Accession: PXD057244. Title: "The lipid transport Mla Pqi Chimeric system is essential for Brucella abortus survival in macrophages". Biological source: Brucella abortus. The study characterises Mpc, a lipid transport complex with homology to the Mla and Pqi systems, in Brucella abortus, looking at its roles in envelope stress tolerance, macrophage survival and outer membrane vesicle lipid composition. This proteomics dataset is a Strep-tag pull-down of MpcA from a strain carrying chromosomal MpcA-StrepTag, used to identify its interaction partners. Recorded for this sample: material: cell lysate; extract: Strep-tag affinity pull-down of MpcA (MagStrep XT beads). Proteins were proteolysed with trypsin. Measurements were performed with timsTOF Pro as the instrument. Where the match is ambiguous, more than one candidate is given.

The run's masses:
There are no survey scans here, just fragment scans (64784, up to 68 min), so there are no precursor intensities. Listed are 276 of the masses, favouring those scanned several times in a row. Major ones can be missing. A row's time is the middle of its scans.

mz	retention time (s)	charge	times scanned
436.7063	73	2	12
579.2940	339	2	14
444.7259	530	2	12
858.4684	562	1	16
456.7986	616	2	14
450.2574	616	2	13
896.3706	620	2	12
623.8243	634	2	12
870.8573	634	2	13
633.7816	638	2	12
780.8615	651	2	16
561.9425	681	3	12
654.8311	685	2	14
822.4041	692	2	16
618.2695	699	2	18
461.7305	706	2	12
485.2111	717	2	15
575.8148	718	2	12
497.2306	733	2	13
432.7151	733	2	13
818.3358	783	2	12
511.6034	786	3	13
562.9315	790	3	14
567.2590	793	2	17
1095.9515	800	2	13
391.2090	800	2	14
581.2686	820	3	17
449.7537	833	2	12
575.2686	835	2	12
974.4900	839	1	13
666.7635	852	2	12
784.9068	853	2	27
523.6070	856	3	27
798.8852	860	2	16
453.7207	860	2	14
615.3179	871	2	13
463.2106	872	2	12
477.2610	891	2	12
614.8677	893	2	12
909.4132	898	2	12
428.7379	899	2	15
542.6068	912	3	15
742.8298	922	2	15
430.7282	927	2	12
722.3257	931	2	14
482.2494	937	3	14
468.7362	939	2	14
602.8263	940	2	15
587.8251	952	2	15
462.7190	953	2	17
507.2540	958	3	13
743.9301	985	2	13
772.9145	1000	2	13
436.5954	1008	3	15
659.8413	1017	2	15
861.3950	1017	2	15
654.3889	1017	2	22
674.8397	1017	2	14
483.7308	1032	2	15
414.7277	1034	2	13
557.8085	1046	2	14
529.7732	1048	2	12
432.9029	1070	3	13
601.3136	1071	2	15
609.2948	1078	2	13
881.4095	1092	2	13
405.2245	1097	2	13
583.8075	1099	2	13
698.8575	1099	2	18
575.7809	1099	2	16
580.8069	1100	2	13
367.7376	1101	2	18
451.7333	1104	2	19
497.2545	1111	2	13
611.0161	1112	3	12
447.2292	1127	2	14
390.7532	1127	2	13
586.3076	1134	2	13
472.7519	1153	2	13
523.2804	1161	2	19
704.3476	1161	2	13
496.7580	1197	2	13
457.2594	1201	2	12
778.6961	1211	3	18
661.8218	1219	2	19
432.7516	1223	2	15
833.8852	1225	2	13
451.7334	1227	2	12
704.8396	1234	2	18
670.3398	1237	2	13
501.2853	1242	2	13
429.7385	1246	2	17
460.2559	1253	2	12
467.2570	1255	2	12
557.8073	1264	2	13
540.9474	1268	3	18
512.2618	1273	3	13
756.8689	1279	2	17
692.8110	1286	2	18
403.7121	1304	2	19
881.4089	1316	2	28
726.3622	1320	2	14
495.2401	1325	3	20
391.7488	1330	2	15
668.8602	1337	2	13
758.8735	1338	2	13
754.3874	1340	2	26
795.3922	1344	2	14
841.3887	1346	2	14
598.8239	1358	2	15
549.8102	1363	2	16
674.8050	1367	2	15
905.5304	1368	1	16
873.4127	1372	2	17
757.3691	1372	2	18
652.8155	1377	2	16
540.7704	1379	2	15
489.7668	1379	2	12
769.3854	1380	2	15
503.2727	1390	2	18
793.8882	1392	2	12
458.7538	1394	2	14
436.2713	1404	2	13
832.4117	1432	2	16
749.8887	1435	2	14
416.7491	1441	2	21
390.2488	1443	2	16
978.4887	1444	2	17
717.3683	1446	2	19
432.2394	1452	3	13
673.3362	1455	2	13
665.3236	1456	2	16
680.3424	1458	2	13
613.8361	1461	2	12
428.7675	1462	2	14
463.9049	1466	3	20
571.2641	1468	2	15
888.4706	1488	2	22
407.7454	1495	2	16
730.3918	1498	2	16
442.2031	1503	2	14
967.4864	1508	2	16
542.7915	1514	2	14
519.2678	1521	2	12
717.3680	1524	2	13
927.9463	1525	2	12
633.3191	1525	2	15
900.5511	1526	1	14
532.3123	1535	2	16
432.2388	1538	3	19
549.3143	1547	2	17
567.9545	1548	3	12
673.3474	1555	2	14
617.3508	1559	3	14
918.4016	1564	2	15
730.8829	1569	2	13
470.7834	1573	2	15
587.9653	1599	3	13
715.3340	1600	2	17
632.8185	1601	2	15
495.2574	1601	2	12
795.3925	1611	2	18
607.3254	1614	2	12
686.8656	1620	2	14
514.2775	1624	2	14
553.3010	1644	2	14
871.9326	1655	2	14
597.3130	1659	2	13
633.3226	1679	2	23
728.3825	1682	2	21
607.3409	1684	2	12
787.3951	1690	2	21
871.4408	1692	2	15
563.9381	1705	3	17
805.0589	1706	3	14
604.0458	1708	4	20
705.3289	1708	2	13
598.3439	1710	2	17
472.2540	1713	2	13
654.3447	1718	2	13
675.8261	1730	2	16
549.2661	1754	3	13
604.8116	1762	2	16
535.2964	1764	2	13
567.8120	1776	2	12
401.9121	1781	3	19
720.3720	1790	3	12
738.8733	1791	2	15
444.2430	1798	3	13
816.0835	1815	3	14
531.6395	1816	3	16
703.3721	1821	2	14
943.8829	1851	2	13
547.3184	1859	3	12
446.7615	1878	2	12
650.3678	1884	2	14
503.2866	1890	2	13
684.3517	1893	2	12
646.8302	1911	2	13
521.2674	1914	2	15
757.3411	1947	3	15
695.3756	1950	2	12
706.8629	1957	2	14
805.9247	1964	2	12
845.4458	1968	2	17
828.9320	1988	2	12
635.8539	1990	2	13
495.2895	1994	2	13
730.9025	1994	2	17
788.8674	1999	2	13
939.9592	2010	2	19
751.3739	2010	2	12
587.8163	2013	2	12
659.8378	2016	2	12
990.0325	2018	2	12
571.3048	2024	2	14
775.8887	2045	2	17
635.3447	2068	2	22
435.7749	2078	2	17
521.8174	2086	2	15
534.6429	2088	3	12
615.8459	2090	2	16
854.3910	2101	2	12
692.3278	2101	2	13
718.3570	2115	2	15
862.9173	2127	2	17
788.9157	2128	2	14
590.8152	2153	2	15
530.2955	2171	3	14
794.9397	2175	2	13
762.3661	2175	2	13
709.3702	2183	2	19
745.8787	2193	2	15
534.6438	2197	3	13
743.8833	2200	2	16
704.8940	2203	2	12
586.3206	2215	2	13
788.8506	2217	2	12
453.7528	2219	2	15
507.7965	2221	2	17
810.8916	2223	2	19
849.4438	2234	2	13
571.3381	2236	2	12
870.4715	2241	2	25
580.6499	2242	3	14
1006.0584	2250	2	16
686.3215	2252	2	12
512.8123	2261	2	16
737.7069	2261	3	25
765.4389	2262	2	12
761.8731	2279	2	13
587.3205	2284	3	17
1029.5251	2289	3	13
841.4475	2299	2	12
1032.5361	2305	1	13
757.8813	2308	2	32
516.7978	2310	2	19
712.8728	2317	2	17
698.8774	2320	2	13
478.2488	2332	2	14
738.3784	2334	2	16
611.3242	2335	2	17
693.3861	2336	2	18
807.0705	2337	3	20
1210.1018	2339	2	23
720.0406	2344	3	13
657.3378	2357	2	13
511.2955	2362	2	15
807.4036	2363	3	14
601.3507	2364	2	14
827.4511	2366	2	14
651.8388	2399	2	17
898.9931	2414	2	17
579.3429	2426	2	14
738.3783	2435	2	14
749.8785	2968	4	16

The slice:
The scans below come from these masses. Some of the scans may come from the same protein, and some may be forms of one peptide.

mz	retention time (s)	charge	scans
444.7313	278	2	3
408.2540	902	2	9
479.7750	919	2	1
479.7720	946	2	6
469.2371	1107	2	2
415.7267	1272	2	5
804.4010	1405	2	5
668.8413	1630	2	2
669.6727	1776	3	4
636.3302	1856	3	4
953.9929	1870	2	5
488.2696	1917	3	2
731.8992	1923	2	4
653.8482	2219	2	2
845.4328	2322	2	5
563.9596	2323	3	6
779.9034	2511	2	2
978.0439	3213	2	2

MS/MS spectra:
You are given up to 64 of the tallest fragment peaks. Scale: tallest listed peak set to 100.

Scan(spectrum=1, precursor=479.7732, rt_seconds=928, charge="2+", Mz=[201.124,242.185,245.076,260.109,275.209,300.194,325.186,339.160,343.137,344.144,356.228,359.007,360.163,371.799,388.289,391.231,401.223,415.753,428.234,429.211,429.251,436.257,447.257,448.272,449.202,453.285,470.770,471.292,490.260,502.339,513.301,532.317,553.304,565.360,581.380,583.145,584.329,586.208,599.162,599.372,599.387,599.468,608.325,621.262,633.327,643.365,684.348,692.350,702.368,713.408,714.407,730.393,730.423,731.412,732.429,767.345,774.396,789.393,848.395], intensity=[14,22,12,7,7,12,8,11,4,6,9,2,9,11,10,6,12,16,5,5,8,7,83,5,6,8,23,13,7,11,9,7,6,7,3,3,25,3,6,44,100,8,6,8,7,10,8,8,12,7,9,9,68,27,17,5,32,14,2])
Possible peptides:
1) EVMPNIKK (99%)
Protein: ABC transporter, periplasmic substrate-binding protein, hypothetical (BruAb1_2028, Q57AK5)
Fragment assignments: y2 at 275.209; y3 at 388.289; y4 at 502.339; y5 at 599.387; y5++ at 300.194; y6 at 730.423; b3 at 360.163; b6 at 684.348; y6-NH3 at 713.408; a2 at 201.124; p-H2O++ at 470.770; internal PNI at 325.186; internal NIK at 356.228; internal PNIK at 453.285

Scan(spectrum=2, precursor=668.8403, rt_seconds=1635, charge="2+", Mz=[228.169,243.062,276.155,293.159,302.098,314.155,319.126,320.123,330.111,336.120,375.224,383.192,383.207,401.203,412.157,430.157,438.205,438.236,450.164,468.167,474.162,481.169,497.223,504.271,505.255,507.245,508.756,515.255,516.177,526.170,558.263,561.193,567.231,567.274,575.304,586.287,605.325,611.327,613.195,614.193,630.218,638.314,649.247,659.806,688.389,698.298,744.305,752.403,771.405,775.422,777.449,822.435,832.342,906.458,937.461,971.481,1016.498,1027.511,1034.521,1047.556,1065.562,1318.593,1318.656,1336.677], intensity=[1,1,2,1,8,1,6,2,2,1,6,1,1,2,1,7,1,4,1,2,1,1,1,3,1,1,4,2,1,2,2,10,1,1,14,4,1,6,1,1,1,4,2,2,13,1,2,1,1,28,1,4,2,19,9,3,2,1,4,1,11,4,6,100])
Possible peptides:
1) DGVKDALAEAGYK (99%)
Protein: ABC transporter, periplasmic substrate-binding protein, hypothetical (BruAb1_2028, Q57AK5)
Fragment assignments: y4 at 438.236; y5 at 567.274; y6 at 638.314; y8 at 822.435; y9 at 937.461; y10 at 1065.562; y12++ at 611.327; b5 at 515.255; b6 at 586.287; b11 at 1027.511; y10-H2O at 1047.556; b4-NH3 at 383.192; b8-H2O at 752.403; b11-H2O++ at 505.255; p at 1336.677
Likely interfering peptide: DADQMSIAEVEK [z=2] - y2 at 276.155; b3 at 302.098; y3 at 375.224; b4 at 430.157; y4 at 504.271; y5 at 575.304; y6 at 688.389; y7 at 775.422; y8 at 906.458; y9 at 1034.521

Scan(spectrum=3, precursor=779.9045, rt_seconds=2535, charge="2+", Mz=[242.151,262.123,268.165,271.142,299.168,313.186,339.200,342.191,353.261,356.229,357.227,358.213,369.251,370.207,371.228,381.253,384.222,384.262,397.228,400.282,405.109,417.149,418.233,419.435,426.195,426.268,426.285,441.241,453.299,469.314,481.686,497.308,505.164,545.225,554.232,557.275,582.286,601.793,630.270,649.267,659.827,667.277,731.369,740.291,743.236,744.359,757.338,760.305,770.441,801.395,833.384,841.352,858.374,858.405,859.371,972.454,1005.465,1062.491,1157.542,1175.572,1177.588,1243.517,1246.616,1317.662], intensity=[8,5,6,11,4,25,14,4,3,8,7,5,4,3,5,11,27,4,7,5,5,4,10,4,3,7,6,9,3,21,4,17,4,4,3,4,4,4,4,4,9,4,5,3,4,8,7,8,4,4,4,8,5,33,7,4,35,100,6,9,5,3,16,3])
Possible peptides:
1) GALAALGFNYYDVGK (99%)
Protein: ABC transporter, periplasmic substrate-binding protein, hypothetical (BruAb1_2028, Q57AK5)
Fragment assignments: y4 at 418.233; y6 at 744.359; y7 at 858.405; y8 at 1005.465; y9 at 1062.491; y10 at 1175.572; y11 at 1246.616; y12 at 1317.662; b3 at 242.151; b4 at 313.186; b5 at 384.222; b6 at 497.308; y10-H2O at 1157.542; a5 at 356.229; a6 at 469.314; internal LAAL at 369.251

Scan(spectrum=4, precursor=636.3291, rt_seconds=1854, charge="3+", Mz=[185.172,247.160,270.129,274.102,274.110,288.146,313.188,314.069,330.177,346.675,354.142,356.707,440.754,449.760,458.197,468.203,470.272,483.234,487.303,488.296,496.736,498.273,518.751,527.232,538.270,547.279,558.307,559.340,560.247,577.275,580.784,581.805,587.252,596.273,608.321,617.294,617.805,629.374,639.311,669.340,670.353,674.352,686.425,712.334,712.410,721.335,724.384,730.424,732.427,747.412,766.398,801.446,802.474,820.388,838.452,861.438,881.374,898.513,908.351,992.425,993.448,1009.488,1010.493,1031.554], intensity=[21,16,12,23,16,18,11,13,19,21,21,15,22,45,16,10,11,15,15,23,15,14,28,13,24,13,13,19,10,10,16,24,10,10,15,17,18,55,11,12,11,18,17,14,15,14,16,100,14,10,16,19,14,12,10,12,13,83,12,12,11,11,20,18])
Possible peptides:
1) FIYQSAQGNPATAAQIAR (90%)
Protein: ABC transporter, periplasmic substrate-binding protein, hypothetical (BruAb1_2028, Q57AK5)
Fragment assignments: y4 at 487.303; y6 at 629.374; y7 at 730.424; y8 at 801.446; y9 at 898.513; y9++ at 449.760; b5 at 639.311; b9 at 1009.488; y4-NH3 at 470.272; y7-H2O at 712.410; y7-H2O++ at 356.707; y9-H2O++ at 440.754; y10-NH3++ at 498.273; y14-H2O++ at 669.340; b7-H2O at 820.388; internal AQI at 313.188

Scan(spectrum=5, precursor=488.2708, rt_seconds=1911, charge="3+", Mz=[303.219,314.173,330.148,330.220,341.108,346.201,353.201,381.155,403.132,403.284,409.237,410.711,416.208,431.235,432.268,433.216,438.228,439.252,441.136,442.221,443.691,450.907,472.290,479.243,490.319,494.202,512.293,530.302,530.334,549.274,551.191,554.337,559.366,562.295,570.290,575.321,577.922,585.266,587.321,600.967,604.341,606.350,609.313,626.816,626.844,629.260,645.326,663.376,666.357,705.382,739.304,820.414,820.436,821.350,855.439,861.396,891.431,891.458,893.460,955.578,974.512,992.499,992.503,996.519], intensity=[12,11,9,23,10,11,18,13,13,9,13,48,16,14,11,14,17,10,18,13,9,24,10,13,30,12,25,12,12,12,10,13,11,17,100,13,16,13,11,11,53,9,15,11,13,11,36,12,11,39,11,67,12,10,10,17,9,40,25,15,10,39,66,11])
Possible peptides:
1) LPLFTADTDSVKR (99%)
Protein: ABC transporter, periplasmic substrate-binding protein, hypothetical (BruAb1_2028, Q57AK5)
Fragment assignments: y2 at 303.219; y5 at 604.341; y6 at 705.382; y6++ at 353.201; y7 at 820.414; y7++ at 410.711; y8 at 891.458; y9 at 992.499; y10++ at 570.290; y4-NH3 at 472.290; y5-NH3 at 587.321; y12-H2O++ at 666.357; b5-H2O at 554.337; internal PLFTAD at 645.326

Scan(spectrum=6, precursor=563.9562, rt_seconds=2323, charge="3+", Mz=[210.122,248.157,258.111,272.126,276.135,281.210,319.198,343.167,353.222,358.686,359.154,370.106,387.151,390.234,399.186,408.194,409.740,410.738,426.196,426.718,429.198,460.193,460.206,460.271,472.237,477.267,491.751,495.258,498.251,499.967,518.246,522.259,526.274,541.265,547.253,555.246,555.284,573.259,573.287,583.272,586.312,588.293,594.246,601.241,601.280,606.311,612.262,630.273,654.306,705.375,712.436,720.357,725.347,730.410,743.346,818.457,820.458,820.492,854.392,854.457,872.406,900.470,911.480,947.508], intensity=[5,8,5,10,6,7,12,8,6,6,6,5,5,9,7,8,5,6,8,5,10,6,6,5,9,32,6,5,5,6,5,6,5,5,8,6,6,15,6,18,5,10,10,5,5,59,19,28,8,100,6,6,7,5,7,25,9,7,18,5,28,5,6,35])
Possible peptides:
1) EAATAEGIEIVESAATK (99%)
Protein: ABC transporter, periplasmic substrate-binding protein, hypothetical (BruAb1_2028, Q57AK5)
Fragment assignments: y2 at 248.157; y3 at 319.198; y4 at 390.234; y5 at 477.267; y6 at 606.311; y7 at 705.375; y8 at 818.457; y8++ at 409.740; y9 at 947.508; b3 at 272.126; b6 at 573.259; b7 at 630.273; b8 at 743.346; b9 at 872.406; y6-H2O at 588.293; b5-H2O at 426.196; b6-H2O at 555.246; b7-H2O at 612.262; b8-H2O at 725.347; b9-H2O at 854.392; internal AEG at 258.111; internal TAEG at 359.154; internal EGIE at 429.198

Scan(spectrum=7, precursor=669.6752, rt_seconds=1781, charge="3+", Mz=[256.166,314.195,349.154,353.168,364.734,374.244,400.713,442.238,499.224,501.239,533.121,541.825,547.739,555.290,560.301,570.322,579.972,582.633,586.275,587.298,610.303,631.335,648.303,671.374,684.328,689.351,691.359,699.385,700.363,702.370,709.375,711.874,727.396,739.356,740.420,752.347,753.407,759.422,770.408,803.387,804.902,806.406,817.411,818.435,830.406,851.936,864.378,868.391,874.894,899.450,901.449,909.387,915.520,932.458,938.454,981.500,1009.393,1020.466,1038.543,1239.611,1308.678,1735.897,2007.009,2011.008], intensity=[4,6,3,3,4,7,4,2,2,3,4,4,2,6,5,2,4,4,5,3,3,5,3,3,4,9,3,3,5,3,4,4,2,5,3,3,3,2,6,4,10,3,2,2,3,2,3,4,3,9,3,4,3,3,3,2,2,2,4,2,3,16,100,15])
Possible peptides:
1) DGVKDALAEAGYKEGENLK (90%)
Protein: ABC transporter, periplasmic substrate-binding protein, hypothetical (BruAb1_2028, Q57AK5)
Fragment assignments: y3 at 374.244; y5 at 560.301; y6 at 689.351; y16 at 1735.897; y18+++ at 631.335; b8 at 770.408; b9 at 899.450; y7-NH3++ at 400.713; y11-H2O++ at 610.303; y13-H2O++ at 702.370; p at 2007.009

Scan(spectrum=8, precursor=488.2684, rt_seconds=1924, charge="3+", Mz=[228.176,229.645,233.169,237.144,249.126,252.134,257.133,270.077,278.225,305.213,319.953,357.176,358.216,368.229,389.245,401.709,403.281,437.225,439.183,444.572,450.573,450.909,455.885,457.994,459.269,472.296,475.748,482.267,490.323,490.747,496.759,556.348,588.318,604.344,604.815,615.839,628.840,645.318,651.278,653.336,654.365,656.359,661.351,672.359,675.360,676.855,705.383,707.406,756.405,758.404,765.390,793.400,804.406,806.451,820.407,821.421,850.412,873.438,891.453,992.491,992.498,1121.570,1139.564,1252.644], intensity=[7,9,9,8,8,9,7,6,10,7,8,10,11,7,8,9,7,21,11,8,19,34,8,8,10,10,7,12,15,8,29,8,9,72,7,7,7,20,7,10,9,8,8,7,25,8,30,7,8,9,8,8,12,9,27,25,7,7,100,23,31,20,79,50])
Same precursor as scan 5 and at about the same time. Shared peaks include scan 5's y5, y6, y7, y8 and y9.
Possible peptides:
1) LPLFTADTDSVKR (99%)
Protein: ABC transporter, periplasmic substrate-binding protein, hypothetical (BruAb1_2028, Q57AK5)
Fragment assignments: y5 at 604.344; y6 at 705.383; y7 at 820.407; y8 at 891.453; y9 at 992.498; y9++ at 496.759; y10 at 1139.564; y11 at 1252.644; y12++ at 675.360; y12+++ at 450.573; b7 at 758.404; y4-NH3 at 472.296; y7-H2O++ at 401.709; y8-H2O at 873.438; y8-H2O++ at 437.225; y10-H2O at 1121.570; p-H2O+++ at 482.267; internal PLFTAD at 645.318

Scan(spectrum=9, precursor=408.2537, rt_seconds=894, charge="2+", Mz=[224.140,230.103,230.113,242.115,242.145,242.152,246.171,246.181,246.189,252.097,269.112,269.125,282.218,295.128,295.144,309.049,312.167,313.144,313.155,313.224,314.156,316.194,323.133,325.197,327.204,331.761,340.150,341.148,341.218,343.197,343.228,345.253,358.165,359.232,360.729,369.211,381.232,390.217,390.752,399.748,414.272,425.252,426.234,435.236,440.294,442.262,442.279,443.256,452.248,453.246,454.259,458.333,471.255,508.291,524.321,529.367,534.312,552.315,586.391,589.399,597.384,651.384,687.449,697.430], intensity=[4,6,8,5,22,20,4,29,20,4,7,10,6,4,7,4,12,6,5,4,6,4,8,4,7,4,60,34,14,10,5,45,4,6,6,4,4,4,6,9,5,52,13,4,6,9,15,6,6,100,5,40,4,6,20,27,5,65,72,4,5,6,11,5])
Possible peptides:
1) QTGAIVVK (99%)
Protein: ABC transporter, periplasmic substrate-binding protein, hypothetical (BruAb1_2028, Q57AK5)
Fragment assignments: y2 at 246.181; y3 at 345.253; y4 at 458.333; y5 at 529.367; y6 at 586.391; y7 at 687.449; b2 at 230.113; b5 at 471.255; b3-H2O at 269.125; b4-NH3 at 341.148; b5-H2O at 453.246; b6-H2O at 552.315; b7-H2O at 651.384; internal GAI at 242.152; internal GAIV at 341.218; internal TGAI at 343.197

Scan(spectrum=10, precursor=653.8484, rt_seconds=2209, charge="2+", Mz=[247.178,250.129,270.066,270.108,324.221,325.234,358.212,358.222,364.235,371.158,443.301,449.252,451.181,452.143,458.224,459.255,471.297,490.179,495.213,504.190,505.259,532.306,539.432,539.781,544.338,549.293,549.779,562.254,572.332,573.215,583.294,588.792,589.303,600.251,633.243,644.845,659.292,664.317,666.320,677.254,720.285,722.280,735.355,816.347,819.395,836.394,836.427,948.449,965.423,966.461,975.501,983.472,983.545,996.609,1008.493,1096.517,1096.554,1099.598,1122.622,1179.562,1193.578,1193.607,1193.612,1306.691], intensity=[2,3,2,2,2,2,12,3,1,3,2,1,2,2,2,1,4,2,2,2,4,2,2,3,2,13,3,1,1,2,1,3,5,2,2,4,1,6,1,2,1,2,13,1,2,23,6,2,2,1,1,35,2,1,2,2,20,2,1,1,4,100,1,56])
Compared with scan 8, this peptide measures about 156.10 Da lighter. Moved by the same mass: that scan's y6 to 549.293 (y5 here), y7 to 664.317 (y6 here), y8 to 735.355 (y7 here), y9 to 836.394 (y8 here), y10 to 983.472 (y9 here).
Possible peptides:
1) LPLFTADTDSVK (99%)
Protein: ABC transporter, periplasmic substrate-binding protein, hypothetical (BruAb1_2028, Q57AK5)
Fragment assignments: y5 at 549.293; y6 at 664.317; y7 at 735.355; y8 at 836.394; y9 at 983.472; y10 at 1096.554; y11 at 1193.607; b4 at 471.297; y10-H2O++ at 539.781; y11-NH3++ at 588.792; a4 at 443.301; p-H2O++ at 644.845; p at 1306.691; internal PLF at 358.212

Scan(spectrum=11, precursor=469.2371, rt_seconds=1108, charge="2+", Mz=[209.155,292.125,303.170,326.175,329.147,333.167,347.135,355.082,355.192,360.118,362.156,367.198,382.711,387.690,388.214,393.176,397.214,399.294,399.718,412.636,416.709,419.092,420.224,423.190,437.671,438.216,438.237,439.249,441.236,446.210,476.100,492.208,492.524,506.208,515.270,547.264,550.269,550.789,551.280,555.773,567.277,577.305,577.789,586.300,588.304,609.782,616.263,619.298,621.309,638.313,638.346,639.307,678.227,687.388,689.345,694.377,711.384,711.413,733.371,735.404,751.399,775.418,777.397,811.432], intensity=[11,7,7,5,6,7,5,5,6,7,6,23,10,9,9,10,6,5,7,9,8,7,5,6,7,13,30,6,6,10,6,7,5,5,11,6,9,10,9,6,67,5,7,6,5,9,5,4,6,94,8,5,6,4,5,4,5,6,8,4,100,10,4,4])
Compared with scan 2, the neutral mass is about 399.21 Da lighter. The peaks in common include that scan's y4, y5 and y6.
Possible peptides:
1) DALAEAGYK (99%)
Protein: ABC transporter, periplasmic substrate-binding protein, hypothetical (BruAb1_2028, Q57AK5)
Fragment assignments: y3 at 367.198; y4 at 438.237; y5 at 567.277; y6 at 638.313; y7 at 751.399; y4-H2O at 420.224; internal AEAG at 329.147

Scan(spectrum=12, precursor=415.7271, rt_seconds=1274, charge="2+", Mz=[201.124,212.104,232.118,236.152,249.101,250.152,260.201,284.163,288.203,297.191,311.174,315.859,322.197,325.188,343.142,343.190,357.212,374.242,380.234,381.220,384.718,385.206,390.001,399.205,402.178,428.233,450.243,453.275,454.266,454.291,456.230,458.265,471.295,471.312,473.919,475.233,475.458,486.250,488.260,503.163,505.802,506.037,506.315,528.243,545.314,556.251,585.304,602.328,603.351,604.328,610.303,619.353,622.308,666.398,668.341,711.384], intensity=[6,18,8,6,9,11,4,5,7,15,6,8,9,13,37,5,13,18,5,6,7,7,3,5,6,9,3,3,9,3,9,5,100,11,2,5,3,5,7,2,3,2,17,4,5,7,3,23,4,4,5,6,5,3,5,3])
Against scan 1, the neutral mass is about 128.09 Da lighter. Shifted by that mass, divided by the ion's charge: scan 1's y3 to 260.201 (y2 here), y4 to 374.242 (y3 here), y5 to 471.295 (y4 here), y5++ to 236.152 (y4++ here), y6 to 602.328 (y5 here).
Possible peptides:
1) EVMPNIK (90%)
Protein: ABC transporter, periplasmic substrate-binding protein, hypothetical (BruAb1_2028, Q57AK5)
Fragment assignments: y2 at 260.201; y3 at 374.242; y4 at 471.295; y4++ at 236.152; y5 at 602.328; y3-NH3 at 357.212; y4-NH3 at 454.266; y5-NH3 at 585.304; a2 at 201.124; internal PNI at 325.188; internal MPN at 343.142; internal MPNI at 456.230

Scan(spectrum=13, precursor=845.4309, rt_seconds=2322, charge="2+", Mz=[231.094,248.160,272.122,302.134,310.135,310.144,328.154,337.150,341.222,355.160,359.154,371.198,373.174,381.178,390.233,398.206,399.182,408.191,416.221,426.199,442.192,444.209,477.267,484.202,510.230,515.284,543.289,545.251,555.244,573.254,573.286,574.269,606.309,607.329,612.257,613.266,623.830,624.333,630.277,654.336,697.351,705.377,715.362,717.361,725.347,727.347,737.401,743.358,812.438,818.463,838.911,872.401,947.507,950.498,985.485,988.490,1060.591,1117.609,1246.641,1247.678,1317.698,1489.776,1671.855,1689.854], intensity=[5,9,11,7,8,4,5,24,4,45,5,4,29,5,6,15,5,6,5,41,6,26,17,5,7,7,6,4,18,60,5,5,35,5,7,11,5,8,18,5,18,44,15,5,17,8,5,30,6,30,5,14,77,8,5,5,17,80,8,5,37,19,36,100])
The same neutral mass as scan 6, at another charge and at about the same time. The peaks in common include scan 6's b9, y2, y4, y5, y6, y7, y8 and y9.
Possible peptides:
1) EAATAEGIEIVESAATK (99%)
Protein: ABC transporter, periplasmic substrate-binding protein, hypothetical (BruAb1_2028, Q57AK5)
Fragment assignments: y2 at 248.160; y4 at 390.233; y5 at 477.267; y6 at 606.309; y7 at 705.377; y8 at 818.463; y9 at 947.507; y10 at 1060.591; y11 at 1117.609; y12 at 1246.641; y12++ at 623.830; y13 at 1317.698; y15 at 1489.776; b3 at 272.122; b4 at 373.174; b5 at 444.209; b6 at 573.254; b7 at 630.277; b8 at 743.358; b9 at 872.401; b10 at 985.485; b4-H2O at 355.160; b5-H2O at 426.199; b6-H2O at 555.244; b7-H2O at 612.257; b8-H2O at 725.347; a8 at 715.362; p at 1689.854; internal TAE at 302.134; internal TAEG at 359.154; y12++ isotope at 624.333

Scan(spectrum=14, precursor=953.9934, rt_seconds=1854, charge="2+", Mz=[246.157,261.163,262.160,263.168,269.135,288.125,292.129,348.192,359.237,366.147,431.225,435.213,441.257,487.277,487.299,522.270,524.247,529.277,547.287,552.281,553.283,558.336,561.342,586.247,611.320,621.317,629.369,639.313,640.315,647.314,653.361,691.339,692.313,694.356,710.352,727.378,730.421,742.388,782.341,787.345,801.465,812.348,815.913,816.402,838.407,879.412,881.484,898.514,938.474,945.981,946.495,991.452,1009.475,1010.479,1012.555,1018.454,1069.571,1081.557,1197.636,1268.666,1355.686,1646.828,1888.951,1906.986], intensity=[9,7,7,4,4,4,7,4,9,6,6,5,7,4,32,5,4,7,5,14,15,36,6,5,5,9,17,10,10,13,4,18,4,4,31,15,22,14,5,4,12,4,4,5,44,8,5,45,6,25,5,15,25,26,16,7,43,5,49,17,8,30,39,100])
The same neutral mass as scan 4, at another charge and at about the same time. The peaks in common include scan 4's b5, b9, y4, y6, y7, y8 and y9.
Possible peptides:
1) FIYQSAQGNPATAAQIAR (99%)
Protein: ABC transporter, periplasmic substrate-binding protein, hypothetical (BruAb1_2028, Q57AK5)
Fragment assignments: y2 at 246.157; y3 at 359.237; y4 at 487.299; y5 at 558.336; y6 at 629.369; y7 at 730.421; y8 at 801.465; y9 at 898.514; y10 at 1012.555; y11 at 1069.571; y12 at 1197.636; y13 at 1268.666; y14 at 1355.686; y15++ at 742.388; y16 at 1646.828; b2 at 261.163; b4 at 552.281; b5 at 639.313; b6 at 710.352; b7 at 838.407; b9 at 1009.475; y9-NH3 at 881.484; b9-H2O at 991.452; a5 at 611.320; p at 1906.986; internal YQ at 292.129; b9 isotope at 1010.479

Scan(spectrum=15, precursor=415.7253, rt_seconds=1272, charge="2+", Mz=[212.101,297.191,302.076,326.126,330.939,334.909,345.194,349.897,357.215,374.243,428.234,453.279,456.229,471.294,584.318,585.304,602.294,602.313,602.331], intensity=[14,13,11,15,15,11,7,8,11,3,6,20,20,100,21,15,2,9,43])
The same precursor as scan 12 and at about the same time. Shared peaks include scan 12's y3, y4 and y5.
Possible peptides:
1) EVMPNIK (95%)
Protein: ABC transporter, periplasmic substrate-binding protein, hypothetical (BruAb1_2028, Q57AK5)
Fragment assignments: y3 at 374.243; y4 at 471.294; y5 at 602.331; y3-NH3 at 357.215; y4-H2O at 453.279; y5-NH3 at 585.304; internal PN at 212.101; internal MPNI at 456.229

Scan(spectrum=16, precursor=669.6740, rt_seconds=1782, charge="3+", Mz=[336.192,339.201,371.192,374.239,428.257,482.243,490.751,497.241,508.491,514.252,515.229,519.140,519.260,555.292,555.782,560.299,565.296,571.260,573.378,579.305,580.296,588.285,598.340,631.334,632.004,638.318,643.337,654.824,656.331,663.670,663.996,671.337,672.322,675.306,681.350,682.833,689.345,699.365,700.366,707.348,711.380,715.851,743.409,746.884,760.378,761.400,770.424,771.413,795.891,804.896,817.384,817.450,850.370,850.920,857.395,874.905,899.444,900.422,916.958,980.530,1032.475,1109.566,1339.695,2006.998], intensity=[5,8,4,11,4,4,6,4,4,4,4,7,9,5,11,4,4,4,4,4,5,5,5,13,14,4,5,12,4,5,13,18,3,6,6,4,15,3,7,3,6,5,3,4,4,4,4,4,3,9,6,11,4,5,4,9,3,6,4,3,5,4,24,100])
The same precursor as scan 7 and at about the same time. The peaks in common include scan 7's b9, y3, y5 and y6.
Possible peptides:
1) DGVKDALAEAGYKEGENLK (99%)
Protein: ABC transporter, periplasmic substrate-binding protein, hypothetical (BruAb1_2028, Q57AK5)
Fragment assignments: y3 at 374.239; y5 at 560.299; y6 at 689.345; y7 at 817.450; y8++ at 490.751; y9++ at 519.260; y12++ at 654.824; y14++ at 746.884; b7 at 699.365; b9 at 899.444; b11++ at 514.252; b16++ at 817.384; y6-H2O at 671.337; y6-NH3 at 672.322; y8-NH3++ at 482.243; y15-NH3++ at 795.891; b5-H2O at 497.241; b7-H2O at 681.350; b14-NH3++ at 715.851; p-H2O+++ at 663.670; p-NH3+++ at 663.996; p at 2006.998; internal DALA at 371.192

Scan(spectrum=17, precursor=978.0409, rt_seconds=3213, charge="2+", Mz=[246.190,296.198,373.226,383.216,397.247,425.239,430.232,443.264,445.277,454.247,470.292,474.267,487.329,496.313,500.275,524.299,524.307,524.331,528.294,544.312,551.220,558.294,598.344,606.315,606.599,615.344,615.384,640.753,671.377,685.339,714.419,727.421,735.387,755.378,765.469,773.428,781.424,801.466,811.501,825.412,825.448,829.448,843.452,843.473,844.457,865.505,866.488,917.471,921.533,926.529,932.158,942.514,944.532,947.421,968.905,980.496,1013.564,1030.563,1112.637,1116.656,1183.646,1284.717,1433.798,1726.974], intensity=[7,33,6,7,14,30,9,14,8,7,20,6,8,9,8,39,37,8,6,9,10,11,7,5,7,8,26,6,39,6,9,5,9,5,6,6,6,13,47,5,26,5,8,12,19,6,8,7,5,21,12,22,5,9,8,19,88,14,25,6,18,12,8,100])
Possible peptides:
1) DIPVVFTAVSDPVGAQLVK (90%)
Protein: ABC transporter, periplasmic substrate-binding protein, hypothetical (BruAb1_2028, Q57AK5)
Fragment assignments: y4 at 487.329; y6 at 615.384; y8 at 811.501; y9 at 926.529; y10 at 1013.564; y11 at 1112.637; y13 at 1284.717; y17 at 1726.974; b4 at 425.239; b5 at 524.307; b6 at 671.377; b8 at 843.452; y4-NH3 at 470.292; b8-H2O at 825.448; a4 at 397.247; a5 at 496.313; internal PVV at 296.198; internal PVVF at 443.264; internal PVVFT at 544.312

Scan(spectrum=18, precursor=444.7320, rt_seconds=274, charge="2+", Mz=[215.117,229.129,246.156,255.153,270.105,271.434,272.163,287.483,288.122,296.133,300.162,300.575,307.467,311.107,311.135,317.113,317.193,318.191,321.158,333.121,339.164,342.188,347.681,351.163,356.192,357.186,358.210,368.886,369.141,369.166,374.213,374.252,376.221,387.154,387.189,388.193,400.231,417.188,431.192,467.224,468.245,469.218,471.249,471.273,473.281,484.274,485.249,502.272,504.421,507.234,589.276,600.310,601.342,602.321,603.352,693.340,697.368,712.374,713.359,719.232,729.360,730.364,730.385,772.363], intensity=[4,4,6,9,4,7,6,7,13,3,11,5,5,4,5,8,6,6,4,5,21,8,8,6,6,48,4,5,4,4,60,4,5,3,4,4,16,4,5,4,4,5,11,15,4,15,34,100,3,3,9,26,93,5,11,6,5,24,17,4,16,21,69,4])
Possible peptides:
1) SAEVQGAAR (99%)
Protein: ABC transporter, periplasmic substrate-binding protein, hypothetical (BruAb1_2028, Q57AK5)
Fragment assignments: y2 at 246.156; y3 at 317.193; y4 at 374.213; y5 at 502.272; y6 at 601.342; y7 at 730.385; b3 at 288.122; b4 at 387.189; y2-NH3 at 229.129; y3-NH3 at 300.162; y4-NH3 at 357.186; y5-NH3 at 485.249; y7-H2O at 712.374; y7-NH3 at 713.359; b3-H2O at 270.105; internal VQGA at 356.192

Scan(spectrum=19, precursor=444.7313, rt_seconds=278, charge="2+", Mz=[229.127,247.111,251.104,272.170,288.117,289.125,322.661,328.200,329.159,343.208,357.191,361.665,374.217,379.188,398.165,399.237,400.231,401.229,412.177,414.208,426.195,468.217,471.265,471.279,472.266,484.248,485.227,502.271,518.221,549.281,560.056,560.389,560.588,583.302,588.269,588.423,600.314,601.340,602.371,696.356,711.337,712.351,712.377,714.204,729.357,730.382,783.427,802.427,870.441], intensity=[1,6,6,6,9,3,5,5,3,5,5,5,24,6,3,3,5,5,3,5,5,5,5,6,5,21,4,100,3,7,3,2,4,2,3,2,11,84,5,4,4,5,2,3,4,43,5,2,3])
Same precursor as scan 18 and at about the same time. Recurring here: that scan's b3, y4, y5, y6 and y7.
Possible peptides:
1) SAEVQGAAR (99%)
Protein: ABC transporter, periplasmic substrate-binding protein, hypothetical (BruAb1_2028, Q57AK5)
Fragment assignments: y4 at 374.217; y5 at 502.271; y6 at 601.340; y7 at 730.382; b3 at 288.117; y2-NH3 at 229.127; y4-NH3 at 357.191; y7-H2O at 712.377

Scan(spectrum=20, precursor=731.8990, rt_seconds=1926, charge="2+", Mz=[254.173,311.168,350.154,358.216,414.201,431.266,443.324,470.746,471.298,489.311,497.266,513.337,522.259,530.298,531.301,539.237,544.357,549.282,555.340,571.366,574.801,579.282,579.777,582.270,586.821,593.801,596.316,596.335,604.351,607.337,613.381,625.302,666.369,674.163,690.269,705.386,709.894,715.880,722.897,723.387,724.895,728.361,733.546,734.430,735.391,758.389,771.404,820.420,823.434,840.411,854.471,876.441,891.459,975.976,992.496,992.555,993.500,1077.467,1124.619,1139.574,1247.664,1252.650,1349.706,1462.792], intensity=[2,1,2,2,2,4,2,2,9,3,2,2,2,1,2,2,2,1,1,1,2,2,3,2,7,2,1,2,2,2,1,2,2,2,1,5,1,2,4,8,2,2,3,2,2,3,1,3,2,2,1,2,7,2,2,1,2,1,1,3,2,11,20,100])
The same neutral mass as scan 8, in a different charge state and at about the same time. Recurring here: scan 8's y5, y6, y7, y8, y9, y10 and y11.
Possible peptides:
1) LPLFTADTDSVKR (99%)
Protein: ABC transporter, periplasmic substrate-binding protein, hypothetical (BruAb1_2028, Q57AK5)
Fragment assignments: y4 at 489.311; y5 at 604.351; y6 at 705.386; y7 at 820.420; y8 at 891.459; y9 at 992.496; y10 at 1139.574; y11 at 1252.650; y12 at 1349.706; b4 at 471.298; p-H2O++ at 722.897; p-NH3++ at 723.387; p at 1462.792; internal PLF at 358.216; internal PLFTA at 530.298; y9 isotope at 993.500

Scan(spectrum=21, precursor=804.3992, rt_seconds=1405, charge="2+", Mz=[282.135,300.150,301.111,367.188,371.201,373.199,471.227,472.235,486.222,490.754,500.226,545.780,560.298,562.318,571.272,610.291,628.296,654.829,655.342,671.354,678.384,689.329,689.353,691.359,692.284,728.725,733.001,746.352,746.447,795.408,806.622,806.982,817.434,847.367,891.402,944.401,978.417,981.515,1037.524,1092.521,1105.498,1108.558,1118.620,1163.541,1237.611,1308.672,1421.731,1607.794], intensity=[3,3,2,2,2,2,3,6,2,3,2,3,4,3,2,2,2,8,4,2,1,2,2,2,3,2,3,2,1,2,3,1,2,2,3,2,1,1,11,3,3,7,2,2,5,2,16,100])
Relative to scan 16, this peptide measures about 399.22 Da lighter. Shared peaks include that scan's y5, y6, y7, y8++ and y12++. Moved by the same mass: that scan's b7 to 300.150 (b3 here), b9 to 500.226 (b5 here).
Possible peptides:
1) DALAEAGYKEGENLK (99%)
Protein: ABC transporter, periplasmic substrate-binding protein, hypothetical (BruAb1_2028, Q57AK5)
Fragment assignments: y5 at 560.298; y6 at 689.353; y7 at 817.434; y8++ at 490.754; y9 at 1037.524; y10 at 1108.558; y11 at 1237.611; y12++ at 654.829; y13 at 1421.731; b3 at 300.150; b5 at 500.226; b6 at 571.272; b7 at 628.296; b11 at 1105.498; y10-H2O++ at 545.780; b7-H2O at 610.291; p-H2O++ at 795.408; p at 1607.794; internal GEN at 301.111

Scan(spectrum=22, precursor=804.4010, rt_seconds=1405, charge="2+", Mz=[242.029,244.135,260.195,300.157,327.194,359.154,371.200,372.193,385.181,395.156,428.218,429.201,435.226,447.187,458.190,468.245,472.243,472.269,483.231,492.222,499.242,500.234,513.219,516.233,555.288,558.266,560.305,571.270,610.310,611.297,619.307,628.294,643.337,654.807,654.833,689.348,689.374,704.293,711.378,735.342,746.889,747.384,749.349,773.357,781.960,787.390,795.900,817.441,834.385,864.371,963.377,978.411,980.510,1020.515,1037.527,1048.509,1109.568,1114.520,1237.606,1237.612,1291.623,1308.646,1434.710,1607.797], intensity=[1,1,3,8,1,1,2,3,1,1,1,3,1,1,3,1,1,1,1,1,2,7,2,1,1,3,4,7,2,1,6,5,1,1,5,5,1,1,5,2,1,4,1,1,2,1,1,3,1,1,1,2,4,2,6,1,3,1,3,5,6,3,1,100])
The same precursor as scan 21 and at about the same time. The peaks in common include that scan's b6, b7, y5, y6, y7, y9, y11 and y12++.
Possible peptides:
1) DALAEAGYKEGENLK (99%)
Protein: ABC transporter, periplasmic substrate-binding protein, hypothetical (BruAb1_2028, Q57AK5)
Fragment assignments: y2 at 260.195; y5 at 560.305; y6 at 689.348; y7 at 817.441; y8 at 980.510; y9 at 1037.527; y11 at 1237.606; y11++ at 619.307; y12 at 1308.646; y12++ at 654.833; y13++ at 711.378; y14++ at 746.889; b3 at 300.157; b5 at 500.234; b6 at 571.270; b7 at 628.294; b10 at 1048.509; y9-NH3 at 1020.515; y11-H2O++ at 610.310; y12-NH3 at 1291.623; b8-H2O at 773.357; b10-NH3++ at 516.233; a5 at 472.243; p-NH3++ at 795.900; p at 1607.797

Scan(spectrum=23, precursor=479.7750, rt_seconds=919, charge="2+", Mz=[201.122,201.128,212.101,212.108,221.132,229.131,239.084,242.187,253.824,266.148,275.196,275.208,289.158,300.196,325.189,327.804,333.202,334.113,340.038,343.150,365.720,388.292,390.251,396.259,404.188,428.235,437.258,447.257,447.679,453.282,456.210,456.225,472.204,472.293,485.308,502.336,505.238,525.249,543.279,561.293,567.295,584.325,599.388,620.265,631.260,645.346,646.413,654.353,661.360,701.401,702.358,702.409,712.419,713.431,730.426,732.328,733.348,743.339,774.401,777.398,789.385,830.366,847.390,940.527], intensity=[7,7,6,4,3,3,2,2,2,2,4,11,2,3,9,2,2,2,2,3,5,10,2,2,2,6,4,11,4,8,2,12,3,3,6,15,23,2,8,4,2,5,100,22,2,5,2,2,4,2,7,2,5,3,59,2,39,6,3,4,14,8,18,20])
Same precursor as scan 1 and at about the same time. Shared peaks include scan 1's y2, y3, y4, y5, y5++ and y6.
Possible peptides:
1) EVMPNIKK (99%)
Protein: ABC transporter, periplasmic substrate-binding protein, hypothetical (BruAb1_2028, Q57AK5)
Fragment assignments: y2 at 275.208; y3 at 388.292; y4 at 502.336; y5 at 599.388; y5++ at 300.196; y6 at 730.426; y6++ at 365.720; y4-NH3 at 485.308; a2 at 201.122; internal PNI at 325.189; internal PNIK at 453.282; internal MPNI at 456.225
Likely interfering peptide: INIDTDNR [z=2] - y3 at 404.188; y4 at 505.238; y5 at 620.265; y6 at 733.348; y7 at 847.390

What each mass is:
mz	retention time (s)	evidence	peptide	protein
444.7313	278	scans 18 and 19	SAEVQGAAR	ABC transporter, periplasmic substrate-binding protein, hypothetical (Q57AK5)
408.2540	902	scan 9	QTGAIVVK	ABC transporter, periplasmic substrate-binding protein, hypothetical (Q57AK5)
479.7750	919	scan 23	EVMPNIKK	ABC transporter, periplasmic substrate-binding protein, hypothetical (Q57AK5)
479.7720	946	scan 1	EVMPNIKK	ABC transporter, periplasmic substrate-binding protein, hypothetical (Q57AK5)
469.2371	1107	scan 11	DALAEAGYK	ABC transporter, periplasmic substrate-binding protein, hypothetical (Q57AK5)
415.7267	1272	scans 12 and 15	EVMPNIK	ABC transporter, periplasmic substrate-binding protein, hypothetical (Q57AK5)
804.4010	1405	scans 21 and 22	DALAEAGYKEGENLK	ABC transporter, periplasmic substrate-binding protein, hypothetical (Q57AK5)
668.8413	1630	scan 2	DGVKDALAEAGYK	ABC transporter, periplasmic substrate-binding protein, hypothetical (Q57AK5)
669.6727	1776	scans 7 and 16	DGVKDALAEAGYKEGENLK	ABC transporter, periplasmic substrate-binding protein, hypothetical (Q57AK5)
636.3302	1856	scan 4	FIYQSAQGNPATAAQIAR	ABC transporter, periplasmic substrate-binding protein, hypothetical (Q57AK5)
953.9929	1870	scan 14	FIYQSAQGNPATAAQIAR	ABC transporter, periplasmic substrate-binding protein, hypothetical (Q57AK5)
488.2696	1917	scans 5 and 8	LPLFTADTDSVKR	ABC transporter, periplasmic substrate-binding protein, hypothetical (Q57AK5)
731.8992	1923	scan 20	LPLFTADTDSVKR	ABC transporter, periplasmic substrate-binding protein, hypothetical (Q57AK5)
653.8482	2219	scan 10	LPLFTADTDSVK	ABC transporter, periplasmic substrate-binding protein, hypothetical (Q57AK5)
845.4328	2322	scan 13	EAATAEGIEIVESAATK	ABC transporter, periplasmic substrate-binding protein, hypothetical (Q57AK5)
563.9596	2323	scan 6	EAATAEGIEIVESAATK	ABC transporter, periplasmic substrate-binding protein, hypothetical (Q57AK5)
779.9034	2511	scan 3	GALAALGFNYYDVGK	ABC transporter, periplasmic substrate-binding protein, hypothetical (Q57AK5)
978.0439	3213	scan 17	DIPVVFTAVSDPVGAQLVK	ABC transporter, periplasmic substrate-binding protein, hypothetical (Q57AK5)

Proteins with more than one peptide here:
- Scans 1, 2, 3, 4, 5, 6, 7, 8, 9, 10, 11, 12, 13, 14, 15, 16, 17, 18, 19, 20, 21, 22 and 23: 14 peptides of ABC transporter, periplasmic substrate-binding protein, hypothetical (BruAb1_2028, Q57AK5). These scans cover residues 45-81, 108-126, 153-160, 181-206 and 239-274 of its 321 residues.